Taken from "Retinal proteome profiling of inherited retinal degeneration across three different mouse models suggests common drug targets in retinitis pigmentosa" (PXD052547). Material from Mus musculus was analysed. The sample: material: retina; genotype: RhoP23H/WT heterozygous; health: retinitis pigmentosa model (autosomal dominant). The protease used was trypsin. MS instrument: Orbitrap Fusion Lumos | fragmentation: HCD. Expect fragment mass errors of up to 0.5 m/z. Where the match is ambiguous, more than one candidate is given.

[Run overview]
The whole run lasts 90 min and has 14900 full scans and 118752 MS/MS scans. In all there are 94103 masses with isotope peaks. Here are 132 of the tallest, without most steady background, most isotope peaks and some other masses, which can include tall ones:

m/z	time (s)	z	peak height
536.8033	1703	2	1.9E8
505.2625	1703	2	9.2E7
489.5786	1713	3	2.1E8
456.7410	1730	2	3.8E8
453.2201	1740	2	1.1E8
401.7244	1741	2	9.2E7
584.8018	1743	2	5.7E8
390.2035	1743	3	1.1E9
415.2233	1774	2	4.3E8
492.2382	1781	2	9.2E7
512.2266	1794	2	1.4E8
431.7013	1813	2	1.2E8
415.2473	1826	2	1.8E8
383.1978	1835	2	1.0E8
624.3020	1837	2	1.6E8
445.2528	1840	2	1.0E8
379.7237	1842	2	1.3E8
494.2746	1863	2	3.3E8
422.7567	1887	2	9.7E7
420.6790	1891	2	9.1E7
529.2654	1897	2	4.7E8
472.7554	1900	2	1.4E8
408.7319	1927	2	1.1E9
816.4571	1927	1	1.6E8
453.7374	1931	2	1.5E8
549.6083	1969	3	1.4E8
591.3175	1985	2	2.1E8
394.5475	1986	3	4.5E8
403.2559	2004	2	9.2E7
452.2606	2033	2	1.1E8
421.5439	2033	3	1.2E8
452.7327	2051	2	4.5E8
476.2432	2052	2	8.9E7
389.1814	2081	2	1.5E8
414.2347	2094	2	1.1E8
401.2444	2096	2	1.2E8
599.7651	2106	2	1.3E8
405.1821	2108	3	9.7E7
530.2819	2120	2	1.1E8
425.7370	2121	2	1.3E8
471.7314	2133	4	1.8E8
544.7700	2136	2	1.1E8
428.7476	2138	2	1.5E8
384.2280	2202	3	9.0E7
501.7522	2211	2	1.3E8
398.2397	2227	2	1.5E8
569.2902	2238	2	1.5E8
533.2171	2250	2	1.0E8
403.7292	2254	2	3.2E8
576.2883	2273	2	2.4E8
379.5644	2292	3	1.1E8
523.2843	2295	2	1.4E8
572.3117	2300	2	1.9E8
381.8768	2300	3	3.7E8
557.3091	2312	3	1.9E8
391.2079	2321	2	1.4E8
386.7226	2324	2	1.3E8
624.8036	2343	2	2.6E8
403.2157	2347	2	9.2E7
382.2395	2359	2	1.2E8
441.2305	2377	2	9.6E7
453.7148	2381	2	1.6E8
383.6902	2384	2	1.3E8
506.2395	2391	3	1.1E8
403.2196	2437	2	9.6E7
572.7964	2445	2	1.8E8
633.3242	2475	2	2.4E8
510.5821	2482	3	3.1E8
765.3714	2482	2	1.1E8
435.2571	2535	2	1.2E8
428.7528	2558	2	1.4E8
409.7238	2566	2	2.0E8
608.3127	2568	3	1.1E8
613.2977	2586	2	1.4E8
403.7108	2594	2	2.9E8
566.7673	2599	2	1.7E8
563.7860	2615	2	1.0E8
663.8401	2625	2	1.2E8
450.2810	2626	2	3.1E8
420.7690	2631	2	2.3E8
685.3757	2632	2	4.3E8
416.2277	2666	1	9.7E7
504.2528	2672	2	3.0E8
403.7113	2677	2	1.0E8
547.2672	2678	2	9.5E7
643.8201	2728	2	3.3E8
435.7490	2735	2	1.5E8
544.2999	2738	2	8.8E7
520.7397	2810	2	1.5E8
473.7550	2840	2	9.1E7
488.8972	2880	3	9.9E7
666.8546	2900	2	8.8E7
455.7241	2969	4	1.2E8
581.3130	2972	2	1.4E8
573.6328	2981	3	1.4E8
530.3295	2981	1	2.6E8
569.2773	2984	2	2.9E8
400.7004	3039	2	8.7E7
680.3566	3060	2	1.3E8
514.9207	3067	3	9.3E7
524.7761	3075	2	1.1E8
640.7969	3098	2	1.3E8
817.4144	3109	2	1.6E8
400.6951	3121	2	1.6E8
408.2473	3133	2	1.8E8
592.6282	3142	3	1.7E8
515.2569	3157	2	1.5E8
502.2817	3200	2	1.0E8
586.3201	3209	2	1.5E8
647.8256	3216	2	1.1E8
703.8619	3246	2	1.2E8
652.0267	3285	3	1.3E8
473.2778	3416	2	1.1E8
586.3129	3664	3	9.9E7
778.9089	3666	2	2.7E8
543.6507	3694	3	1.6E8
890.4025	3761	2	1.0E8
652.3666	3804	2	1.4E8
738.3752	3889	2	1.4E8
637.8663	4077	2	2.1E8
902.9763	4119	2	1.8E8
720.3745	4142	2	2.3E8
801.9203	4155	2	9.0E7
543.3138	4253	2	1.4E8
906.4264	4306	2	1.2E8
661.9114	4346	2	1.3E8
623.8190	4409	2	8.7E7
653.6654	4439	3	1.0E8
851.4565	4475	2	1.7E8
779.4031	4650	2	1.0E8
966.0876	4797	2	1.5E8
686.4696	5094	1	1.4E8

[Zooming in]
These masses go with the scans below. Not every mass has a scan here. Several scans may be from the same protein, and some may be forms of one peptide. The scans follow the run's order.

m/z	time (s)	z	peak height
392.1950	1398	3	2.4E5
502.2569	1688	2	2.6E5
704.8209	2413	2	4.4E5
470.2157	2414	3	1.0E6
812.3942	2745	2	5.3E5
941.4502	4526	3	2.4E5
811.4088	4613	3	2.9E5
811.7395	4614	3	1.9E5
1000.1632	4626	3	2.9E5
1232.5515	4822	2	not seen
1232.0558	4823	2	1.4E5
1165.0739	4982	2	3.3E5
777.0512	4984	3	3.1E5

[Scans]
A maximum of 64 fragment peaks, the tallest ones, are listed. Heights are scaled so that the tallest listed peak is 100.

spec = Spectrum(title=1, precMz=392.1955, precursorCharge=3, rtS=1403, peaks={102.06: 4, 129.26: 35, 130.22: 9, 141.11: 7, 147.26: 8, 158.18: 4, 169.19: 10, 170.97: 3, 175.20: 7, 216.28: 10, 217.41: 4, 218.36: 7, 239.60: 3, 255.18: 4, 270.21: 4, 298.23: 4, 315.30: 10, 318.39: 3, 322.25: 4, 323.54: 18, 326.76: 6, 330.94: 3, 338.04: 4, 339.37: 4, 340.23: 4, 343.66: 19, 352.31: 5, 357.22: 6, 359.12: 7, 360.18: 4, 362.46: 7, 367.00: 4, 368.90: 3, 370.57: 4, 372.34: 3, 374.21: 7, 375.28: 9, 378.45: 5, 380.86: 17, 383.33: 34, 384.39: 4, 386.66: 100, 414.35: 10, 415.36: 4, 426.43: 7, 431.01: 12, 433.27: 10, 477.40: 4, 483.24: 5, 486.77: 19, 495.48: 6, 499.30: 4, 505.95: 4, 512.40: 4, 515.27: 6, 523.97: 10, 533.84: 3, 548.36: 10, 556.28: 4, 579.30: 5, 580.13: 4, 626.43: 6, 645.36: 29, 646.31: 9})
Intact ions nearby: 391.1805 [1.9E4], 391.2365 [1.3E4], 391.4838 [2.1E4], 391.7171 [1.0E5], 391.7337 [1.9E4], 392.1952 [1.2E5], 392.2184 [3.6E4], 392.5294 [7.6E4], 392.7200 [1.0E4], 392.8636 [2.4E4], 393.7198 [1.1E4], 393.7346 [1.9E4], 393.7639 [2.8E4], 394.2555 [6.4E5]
Annotated peaks: 386.66 (prec-H2O+++), 129.26 (y(1)-H2O), 645.36 (y(6)), 323.54 (y(6)++), 431.01 (y(8)++), 433.27 (y(4)), 169.19 (b(2)-NH3), 523.97 (y(10)++), 315.30 (b(3)), 548.36 (y(5)), 646.31 (y(6) iso1), 147.26 (y(1))
Candidate sequences:
- QGESKPDSQAK	near certain
From: Transcription elongation factor A protein-like 3 (Tceal3, Q8R0A5) (or a close relative)

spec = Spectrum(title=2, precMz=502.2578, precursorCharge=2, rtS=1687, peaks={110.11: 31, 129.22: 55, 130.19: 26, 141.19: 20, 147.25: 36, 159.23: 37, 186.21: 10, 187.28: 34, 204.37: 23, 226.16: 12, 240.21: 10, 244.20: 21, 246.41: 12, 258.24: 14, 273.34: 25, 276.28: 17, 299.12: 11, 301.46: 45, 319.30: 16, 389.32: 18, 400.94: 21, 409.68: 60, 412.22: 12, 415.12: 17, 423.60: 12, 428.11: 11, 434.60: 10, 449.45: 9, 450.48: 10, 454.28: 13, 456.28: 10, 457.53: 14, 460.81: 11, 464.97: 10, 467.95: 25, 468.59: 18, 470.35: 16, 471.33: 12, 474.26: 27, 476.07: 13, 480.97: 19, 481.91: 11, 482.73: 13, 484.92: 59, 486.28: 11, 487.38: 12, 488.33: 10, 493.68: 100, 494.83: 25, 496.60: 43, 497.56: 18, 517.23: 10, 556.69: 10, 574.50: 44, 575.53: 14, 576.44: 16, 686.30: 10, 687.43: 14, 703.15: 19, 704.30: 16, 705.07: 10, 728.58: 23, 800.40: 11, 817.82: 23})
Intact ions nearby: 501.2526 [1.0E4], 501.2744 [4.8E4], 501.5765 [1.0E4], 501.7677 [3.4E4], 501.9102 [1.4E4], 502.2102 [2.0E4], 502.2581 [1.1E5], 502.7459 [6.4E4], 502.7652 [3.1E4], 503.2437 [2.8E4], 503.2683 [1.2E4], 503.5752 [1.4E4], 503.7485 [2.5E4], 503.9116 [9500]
Annotated peaks: 493.68 (prec-H2O++), 409.68 (y(7)++), 129.22 (y(1)-H2O), 301.46 (b(3)), 574.50 (y(5)), 159.23 (a(2)), 147.25 (y(1)), 187.28 (b(2)), 273.34 (a(3)), 728.58 (b(7)), 389.32 (y(3)), 276.28 (y(2)), 470.35 (b(5)-NH3), 575.53 (y(5) iso1), 487.38 (b(5))
Candidate sequences:
- GENEGKLEK	near certain
From: Transcription elongation factor A protein-like 3 (Tceal3, Q8R0A5)

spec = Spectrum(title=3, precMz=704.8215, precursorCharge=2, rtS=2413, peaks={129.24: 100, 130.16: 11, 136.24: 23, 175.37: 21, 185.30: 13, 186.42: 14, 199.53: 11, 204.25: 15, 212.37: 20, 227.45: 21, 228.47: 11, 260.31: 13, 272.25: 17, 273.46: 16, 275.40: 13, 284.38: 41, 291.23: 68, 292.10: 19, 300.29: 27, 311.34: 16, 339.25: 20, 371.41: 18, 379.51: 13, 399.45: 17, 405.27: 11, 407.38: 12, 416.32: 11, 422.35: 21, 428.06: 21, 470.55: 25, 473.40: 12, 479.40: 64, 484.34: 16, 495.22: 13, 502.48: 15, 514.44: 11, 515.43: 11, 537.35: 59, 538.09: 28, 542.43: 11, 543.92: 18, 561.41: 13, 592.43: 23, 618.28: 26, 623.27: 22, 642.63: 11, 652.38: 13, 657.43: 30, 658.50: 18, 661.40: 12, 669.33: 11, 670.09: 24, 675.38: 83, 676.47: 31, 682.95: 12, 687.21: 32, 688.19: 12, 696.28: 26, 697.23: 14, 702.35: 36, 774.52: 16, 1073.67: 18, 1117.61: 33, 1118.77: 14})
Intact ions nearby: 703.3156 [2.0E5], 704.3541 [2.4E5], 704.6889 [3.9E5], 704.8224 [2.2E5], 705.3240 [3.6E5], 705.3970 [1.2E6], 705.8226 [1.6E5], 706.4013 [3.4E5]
Annotated peaks: 702.35 (y(5)), 1117.61 (y(9)), 175.37 (y(1)), 1118.77 (y(9) iso1), 407.38 (b(3)), 542.43 (y(4))
Candidate sequences:
- YKDSNVC(cam)YGFR	very likely
From: Alpha-2-macroglobulin-P (A2m, Q6GQT1)

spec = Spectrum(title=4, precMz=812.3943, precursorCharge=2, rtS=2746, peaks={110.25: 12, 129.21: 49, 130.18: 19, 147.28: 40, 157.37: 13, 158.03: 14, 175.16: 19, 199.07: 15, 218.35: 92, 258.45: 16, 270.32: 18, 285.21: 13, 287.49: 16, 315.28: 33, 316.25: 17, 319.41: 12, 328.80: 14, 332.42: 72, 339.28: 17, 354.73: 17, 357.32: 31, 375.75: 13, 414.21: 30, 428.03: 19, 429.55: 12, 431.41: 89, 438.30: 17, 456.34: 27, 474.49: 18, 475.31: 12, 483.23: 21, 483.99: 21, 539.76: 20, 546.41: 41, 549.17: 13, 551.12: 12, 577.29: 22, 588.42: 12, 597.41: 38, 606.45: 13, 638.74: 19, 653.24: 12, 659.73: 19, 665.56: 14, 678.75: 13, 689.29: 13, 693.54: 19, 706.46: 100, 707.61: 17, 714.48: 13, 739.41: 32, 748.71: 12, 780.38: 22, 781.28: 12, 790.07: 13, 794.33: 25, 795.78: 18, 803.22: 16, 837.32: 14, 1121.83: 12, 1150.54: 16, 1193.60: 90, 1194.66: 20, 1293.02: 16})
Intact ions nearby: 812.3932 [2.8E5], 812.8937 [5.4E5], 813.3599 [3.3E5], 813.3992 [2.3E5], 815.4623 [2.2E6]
Annotated peaks: 706.46 (b(5)), 218.35 (y(2)), 1193.60 (b(9)), 431.41 (y(4)), 332.42 (y(3)), 129.21 (a(1)), 546.41 (y(5)), 147.28 (y(1)), 597.41 (b(9)++), 315.28 (y(3)-NH3), 739.41 (b(12)++), 414.21 (b(3)), 577.29 (b(4)), 1194.66 (b(9) iso1), 659.73 (y(6)), 707.61 (b(5) iso1), 837.32 (b(6)), 285.21 (b(2)), 689.29 (b(5)-NH3)
Candidate sequences:
- RQEYEMQLDVNAK	near certain
From: Alpha-2-macroglobulin-P (A2m, Q6GQT1)

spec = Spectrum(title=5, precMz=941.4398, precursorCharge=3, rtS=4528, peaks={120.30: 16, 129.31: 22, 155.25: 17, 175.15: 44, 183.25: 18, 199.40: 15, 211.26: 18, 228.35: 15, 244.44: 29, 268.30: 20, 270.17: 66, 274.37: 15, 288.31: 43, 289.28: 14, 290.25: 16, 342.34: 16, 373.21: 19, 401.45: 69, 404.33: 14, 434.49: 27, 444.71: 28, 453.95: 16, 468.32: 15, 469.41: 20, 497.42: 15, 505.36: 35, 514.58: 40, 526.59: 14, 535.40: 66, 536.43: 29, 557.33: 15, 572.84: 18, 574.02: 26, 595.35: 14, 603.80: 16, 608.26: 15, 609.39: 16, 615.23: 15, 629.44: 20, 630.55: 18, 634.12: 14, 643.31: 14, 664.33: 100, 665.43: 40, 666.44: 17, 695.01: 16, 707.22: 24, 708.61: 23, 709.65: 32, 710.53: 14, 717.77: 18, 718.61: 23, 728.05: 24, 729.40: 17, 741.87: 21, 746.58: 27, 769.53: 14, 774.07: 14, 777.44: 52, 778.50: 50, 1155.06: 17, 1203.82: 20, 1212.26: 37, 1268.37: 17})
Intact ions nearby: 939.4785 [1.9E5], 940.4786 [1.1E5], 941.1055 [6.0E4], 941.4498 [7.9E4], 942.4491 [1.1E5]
Annotated peaks: 664.33 (y(5)), 401.45 (b(4)), 270.17 (b(3)-H2O), 535.40 (y(4)), 777.44 (y(6)), 175.15 (y(1) or b(2)), 288.31 (b(3)), 665.43 (y(5) iso1), 514.58 (b(5)), 536.43 (y(4) iso1), 434.49 (y(3)), 268.30 (y(4)++), 629.44 (b(6)), 1155.06 (y(19)++), 1268.37 (y(21)++), 453.95 (y(7)++), 274.37 (y(2))
Candidate sequences:
- SSILLDVKPWDDETDMAQ(deam)LETC(cam)VR	likely
- SSILLDVKPWDDETDMAQLETC(cam)VR selected as M+1	long shot
From: Elongation factor 1-delta (Eef1d, P57776), if the peptide is right

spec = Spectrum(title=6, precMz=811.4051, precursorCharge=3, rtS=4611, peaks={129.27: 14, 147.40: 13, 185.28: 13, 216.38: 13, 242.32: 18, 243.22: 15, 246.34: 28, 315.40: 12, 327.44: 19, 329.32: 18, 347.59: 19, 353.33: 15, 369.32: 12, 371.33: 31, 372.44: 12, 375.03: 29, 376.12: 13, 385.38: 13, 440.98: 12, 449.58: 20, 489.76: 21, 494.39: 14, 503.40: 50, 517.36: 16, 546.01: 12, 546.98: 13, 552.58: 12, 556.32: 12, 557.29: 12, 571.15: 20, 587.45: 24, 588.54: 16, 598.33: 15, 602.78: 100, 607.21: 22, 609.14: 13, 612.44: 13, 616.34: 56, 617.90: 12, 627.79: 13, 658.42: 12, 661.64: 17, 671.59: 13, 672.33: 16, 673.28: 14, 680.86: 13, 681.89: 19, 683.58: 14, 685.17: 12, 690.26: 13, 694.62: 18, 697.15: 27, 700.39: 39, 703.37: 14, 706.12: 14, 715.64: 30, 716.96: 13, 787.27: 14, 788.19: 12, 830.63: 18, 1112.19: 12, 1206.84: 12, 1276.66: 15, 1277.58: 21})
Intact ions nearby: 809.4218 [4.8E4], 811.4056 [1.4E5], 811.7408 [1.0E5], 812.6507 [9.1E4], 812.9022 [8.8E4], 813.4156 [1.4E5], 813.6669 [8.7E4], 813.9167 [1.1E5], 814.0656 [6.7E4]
Annotated peaks: 602.78 (y(5)), 503.40 (y(4)), 700.39 (b(6)), 371.33 (b(3)), 715.64 (y(6)), 246.34 (y(2)), 587.45 (b(5)), 830.63 (y(7)), 242.32 (b(2)), 1276.66 (y(11)), 353.33 (b(3)-H2O), 683.58 (b(6)-NH3), 546.01 (y(9)++)
Candidate sequences:
- KLETDISQIQGEMEDIVQEAR	near certain
From: Myosin-4 (Myh4, Q5SX39) (or a close relative)

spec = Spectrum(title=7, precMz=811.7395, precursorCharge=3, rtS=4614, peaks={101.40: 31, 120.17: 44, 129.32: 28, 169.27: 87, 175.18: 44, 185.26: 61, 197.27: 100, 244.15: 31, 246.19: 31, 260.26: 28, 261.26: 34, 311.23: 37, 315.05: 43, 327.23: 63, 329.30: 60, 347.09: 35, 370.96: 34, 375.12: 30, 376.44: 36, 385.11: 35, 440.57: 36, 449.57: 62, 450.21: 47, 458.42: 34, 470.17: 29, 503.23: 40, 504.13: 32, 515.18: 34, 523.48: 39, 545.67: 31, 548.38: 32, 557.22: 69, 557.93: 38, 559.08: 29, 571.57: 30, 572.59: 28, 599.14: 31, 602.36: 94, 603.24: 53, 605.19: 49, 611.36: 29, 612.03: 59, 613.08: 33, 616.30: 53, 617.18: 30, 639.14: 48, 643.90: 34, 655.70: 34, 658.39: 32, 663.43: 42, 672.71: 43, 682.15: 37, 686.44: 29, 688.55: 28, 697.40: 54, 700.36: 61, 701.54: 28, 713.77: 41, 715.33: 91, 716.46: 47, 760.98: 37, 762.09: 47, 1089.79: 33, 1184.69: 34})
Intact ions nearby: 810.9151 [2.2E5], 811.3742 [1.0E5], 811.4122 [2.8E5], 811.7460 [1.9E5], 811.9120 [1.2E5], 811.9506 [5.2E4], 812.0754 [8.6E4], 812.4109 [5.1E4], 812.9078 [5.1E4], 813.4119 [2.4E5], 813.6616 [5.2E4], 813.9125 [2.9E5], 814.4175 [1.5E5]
Annotated peaks: 602.36 (y(5)), 715.33 (y(6)), 700.36 (b(6)), 639.14 (y(11)++), 716.46 (y(6) iso1), 175.18 (y(1)), 503.23 (y(4)), 458.42 (b(8)++), 246.19 (y(2)), 375.12 (y(3)), 701.54 (b(6) iso1)
Candidate sequences:
- KLETDISQIQGEMEDIVQEAR selected as M+1	very likely
From: Myosin-4 (Myh4, Q5SX39) (or a close relative)

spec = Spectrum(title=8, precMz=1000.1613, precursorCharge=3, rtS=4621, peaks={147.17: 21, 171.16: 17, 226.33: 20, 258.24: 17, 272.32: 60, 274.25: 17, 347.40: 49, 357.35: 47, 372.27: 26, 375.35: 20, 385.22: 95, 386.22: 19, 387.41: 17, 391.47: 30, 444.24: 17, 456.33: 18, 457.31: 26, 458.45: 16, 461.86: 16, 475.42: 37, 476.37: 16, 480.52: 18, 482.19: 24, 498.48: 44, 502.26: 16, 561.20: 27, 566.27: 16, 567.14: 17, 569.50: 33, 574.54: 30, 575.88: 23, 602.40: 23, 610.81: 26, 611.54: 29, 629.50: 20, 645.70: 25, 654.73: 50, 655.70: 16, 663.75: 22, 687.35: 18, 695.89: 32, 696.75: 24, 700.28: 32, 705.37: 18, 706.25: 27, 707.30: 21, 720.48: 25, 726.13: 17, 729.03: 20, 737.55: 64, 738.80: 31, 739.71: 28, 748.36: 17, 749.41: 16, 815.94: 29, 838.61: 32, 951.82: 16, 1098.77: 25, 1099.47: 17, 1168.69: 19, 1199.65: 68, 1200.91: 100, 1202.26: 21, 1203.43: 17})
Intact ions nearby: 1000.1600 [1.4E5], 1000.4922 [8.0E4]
Annotated peaks: 1199.65 (y(10)), 737.55 (y(6)), 347.40 (y(3)), 475.42 (y(4)), 838.61 (y(7)), 574.54 (y(5)), 720.48 (y(6)-NH3), 1098.77 (y(9)), 147.17 (y(1)), 258.24 (b(2)), 748.36 (b(6)-NH3 or b(14)-H2O++)
Candidate sequences:
- QELEQHSVDTASTSDAVTFITYVQSLK selected as M+1	likely
- QELEQ(deam)HSVDTASTSDAVTFITYVQSLK	long shot
From: Cytoplasmic dynein 1 heavy chain 1 (Dync1h1, Q9JHU4)

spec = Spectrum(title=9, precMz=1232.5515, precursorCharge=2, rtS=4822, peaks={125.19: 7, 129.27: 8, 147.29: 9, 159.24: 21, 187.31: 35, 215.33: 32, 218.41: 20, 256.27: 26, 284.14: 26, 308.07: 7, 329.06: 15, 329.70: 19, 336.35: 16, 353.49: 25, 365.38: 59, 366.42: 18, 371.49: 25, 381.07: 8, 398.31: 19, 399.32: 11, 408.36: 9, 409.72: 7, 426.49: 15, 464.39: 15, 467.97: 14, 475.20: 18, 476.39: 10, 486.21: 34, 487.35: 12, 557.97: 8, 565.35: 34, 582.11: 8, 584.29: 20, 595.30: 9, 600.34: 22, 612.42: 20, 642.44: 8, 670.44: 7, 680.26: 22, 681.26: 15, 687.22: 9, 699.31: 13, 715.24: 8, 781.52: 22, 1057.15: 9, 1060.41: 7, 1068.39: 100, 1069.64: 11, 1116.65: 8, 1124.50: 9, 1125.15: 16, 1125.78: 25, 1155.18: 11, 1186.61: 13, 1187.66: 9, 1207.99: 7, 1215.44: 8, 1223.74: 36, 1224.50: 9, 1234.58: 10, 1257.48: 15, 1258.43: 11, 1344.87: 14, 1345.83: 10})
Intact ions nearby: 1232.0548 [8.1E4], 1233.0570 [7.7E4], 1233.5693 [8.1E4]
Annotated peaks: 1068.39 (y(19)++), 365.38 (y(3)), 187.31 (a(2)), 565.35 (y(5)), 215.33 (b(2)), 680.26 (y(6)), 781.52 (y(7)), 159.24 (Imm-W), 218.41 (y(2)), 612.42 (b(5)), 584.29 (a(5)), 398.31 (a(4)), 366.42 (y(3) iso1), 1125.15 (y(20)++), 426.49 (b(4)), 1257.48 (y(11)), 329.06 (b(3)), 464.39 (y(4)), 1344.87 (y(12)), 1186.61 (y(10)), 699.31 (b(6)), 1258.43 (y(11) iso1), 1345.83 (y(12) iso1), 595.30 (b(5)-NH3), 1187.66 (y(10) iso1), 147.29 (y(1)), 408.36 (b(4)-H2O), 129.27 (y(1)-H2O)
Candidate sequences:
- TINPWSDSSMSAEEFTDTVFAK selected as M+1	likely
From: Guanylyl cyclase-activating protein 1 (Guca1a, P43081), if the peptide is right

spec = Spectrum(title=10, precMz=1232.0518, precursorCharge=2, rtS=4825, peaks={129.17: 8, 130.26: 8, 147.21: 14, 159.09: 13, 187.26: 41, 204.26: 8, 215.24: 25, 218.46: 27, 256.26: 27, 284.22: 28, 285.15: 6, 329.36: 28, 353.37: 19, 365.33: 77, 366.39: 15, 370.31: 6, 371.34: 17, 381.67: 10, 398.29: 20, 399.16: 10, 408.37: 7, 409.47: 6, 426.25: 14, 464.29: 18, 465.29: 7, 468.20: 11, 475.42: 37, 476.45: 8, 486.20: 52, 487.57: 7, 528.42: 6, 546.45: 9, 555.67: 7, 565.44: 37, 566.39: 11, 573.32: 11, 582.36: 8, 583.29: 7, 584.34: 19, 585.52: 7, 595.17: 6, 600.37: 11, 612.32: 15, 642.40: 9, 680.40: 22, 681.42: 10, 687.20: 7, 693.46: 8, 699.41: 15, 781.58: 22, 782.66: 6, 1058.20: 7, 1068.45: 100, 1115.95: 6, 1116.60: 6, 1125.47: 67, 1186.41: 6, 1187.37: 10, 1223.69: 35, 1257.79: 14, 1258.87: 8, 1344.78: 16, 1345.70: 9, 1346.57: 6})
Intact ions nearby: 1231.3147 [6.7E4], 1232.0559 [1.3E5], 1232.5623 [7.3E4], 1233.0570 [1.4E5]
Annotated peaks: 1068.45 (y(19)++), 365.33 (y(3)), 1125.47 (y(20)++), 187.26 (a(2)), 565.44 (y(5)), 329.36 (b(3)), 218.46 (y(2)), 215.24 (b(2)), 680.40 (y(6)), 781.58 (y(7)), 398.29 (a(4)), 584.34 (a(5)), 464.29 (y(4)), 1344.78 (y(12)), 366.39 (y(3) iso1), 612.32 (b(5)), 699.41 (b(6)), 1257.79 (y(11)), 147.21 (y(1)), 426.25 (b(4)), 159.09 (Imm-W), 566.39 (y(5) iso1), 1345.70 (y(12) iso1), 129.17 (y(1)-H2O), 1258.87 (y(11) iso1), 408.37 (b(4)-H2O), 465.29 (y(4) iso1), 782.66 (y(7) iso1)
Candidate sequences:
- TINPWSDSSMSAEEFTDTVFAK	near certain
From: Guanylyl cyclase-activating protein 1 (Guca1a, P43081)

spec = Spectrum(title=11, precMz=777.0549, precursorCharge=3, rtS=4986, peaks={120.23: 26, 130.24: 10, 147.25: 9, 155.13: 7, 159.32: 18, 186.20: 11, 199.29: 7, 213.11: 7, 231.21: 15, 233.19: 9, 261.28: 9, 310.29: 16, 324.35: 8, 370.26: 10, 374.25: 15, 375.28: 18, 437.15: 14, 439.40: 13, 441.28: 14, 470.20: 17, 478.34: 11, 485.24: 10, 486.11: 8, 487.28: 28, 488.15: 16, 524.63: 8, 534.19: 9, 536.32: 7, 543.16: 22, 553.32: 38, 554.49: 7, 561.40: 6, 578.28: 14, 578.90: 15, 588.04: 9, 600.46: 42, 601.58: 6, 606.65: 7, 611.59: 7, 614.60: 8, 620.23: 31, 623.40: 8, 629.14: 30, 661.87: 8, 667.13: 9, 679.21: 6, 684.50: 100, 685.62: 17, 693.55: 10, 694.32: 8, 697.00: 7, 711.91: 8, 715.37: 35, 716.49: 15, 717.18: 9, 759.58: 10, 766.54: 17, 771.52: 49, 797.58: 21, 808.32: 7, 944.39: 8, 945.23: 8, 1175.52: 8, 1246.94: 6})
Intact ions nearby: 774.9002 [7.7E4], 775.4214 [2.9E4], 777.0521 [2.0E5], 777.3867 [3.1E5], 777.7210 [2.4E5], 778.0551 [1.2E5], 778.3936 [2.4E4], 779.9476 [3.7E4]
Annotated peaks: 684.50 (y(5)), 771.52 (prec-H2O+++), 600.46 (b(5)), 553.32 (y(4)), 715.37 (b(6)), 620.23 (b(12)-H2O++), 629.14 (b(12)++), 487.28 (b(4)), 120.23 (Imm-F), 543.16 (b(10)++), 797.58 (y(6)), 685.62 (y(5) iso1), 310.29 (y(2)), 374.25 (b(3)), 716.49 (b(6) iso1), 578.28 (b(11)++), 439.40 (y(3)), 130.24 (y(1)-NH3), 759.58 (y(13)++), 693.55 (b(13)++), 588.04 (y(9)++), 261.28 (b(2)), 233.19 (a(2)), 147.25 (y(1)), 614.60 (y(10)-H2O++), 623.40 (y(10)++), 944.39 (y(7)), 536.32 (y(4)-NH3), 808.32 (y(14)++), 554.49 (y(4) iso1), 601.58 (b(5) iso1)
Candidate sequences:
- YPLIIDPSGQATEFIMNEYK	near certain
From: Cytoplasmic dynein 1 heavy chain 1 (Dync1h1, Q9JHU4)

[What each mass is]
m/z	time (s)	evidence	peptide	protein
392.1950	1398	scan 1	QGESKPDSQAK	Tceal3 (or a close relative)
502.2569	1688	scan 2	GENEGKLEK	Tceal3
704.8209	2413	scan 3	YKDSNVC(cam)YGFR	A2m
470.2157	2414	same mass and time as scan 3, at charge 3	YKDSNVC(cam)YGFR	A2m
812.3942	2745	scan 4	RQEYEMQLDVNAK	A2m
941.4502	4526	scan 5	SSILLDVKPWDDETDMAQ(deam)LETC(cam)VR (uncertain)	Eef1d, if the peptide is right
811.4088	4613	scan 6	KLETDISQIQGEMEDIVQEAR	Myh4 (or a close relative)
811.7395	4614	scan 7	KLETDISQIQGEMEDIVQEAR selected as M+1	Myh4 (or a close relative)
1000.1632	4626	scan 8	QELEQHSVDTASTSDAVTFITYVQSLK selected as M+1 (modification uncertain)	Dync1h1
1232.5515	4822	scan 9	TINPWSDSSMSAEEFTDTVFAK selected as M+1 (uncertain)	Guca1a, if the peptide is right
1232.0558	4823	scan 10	TINPWSDSSMSAEEFTDTVFAK	Guca1a
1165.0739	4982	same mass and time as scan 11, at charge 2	YPLIIDPSGQATEFIMNEYK	Dync1h1
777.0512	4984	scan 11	YPLIIDPSGQATEFIMNEYK	Dync1h1

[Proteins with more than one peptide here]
- Scans 1 and 2: 2 peptides of Transcription elongation factor A protein-like 3 (Tceal3, Q8R0A5). These scans cover residues 6-14 and 78-88 of its 200 residues. 1 of the peptides could also come from a close relative.
- Scans 3 and 4: 2 peptides of Alpha-2-macroglobulin-P (A2m, Q6GQT1). These scans cover residues 319-331 and 431-441 of its 1474 residues.
- Scans 8 and 11: 2 peptides of Cytoplasmic dynein 1 heavy chain 1 (Dync1h1, Q9JHU4). These scans cover residues 1149-1175 and 3584-3603 of its 4644 residues.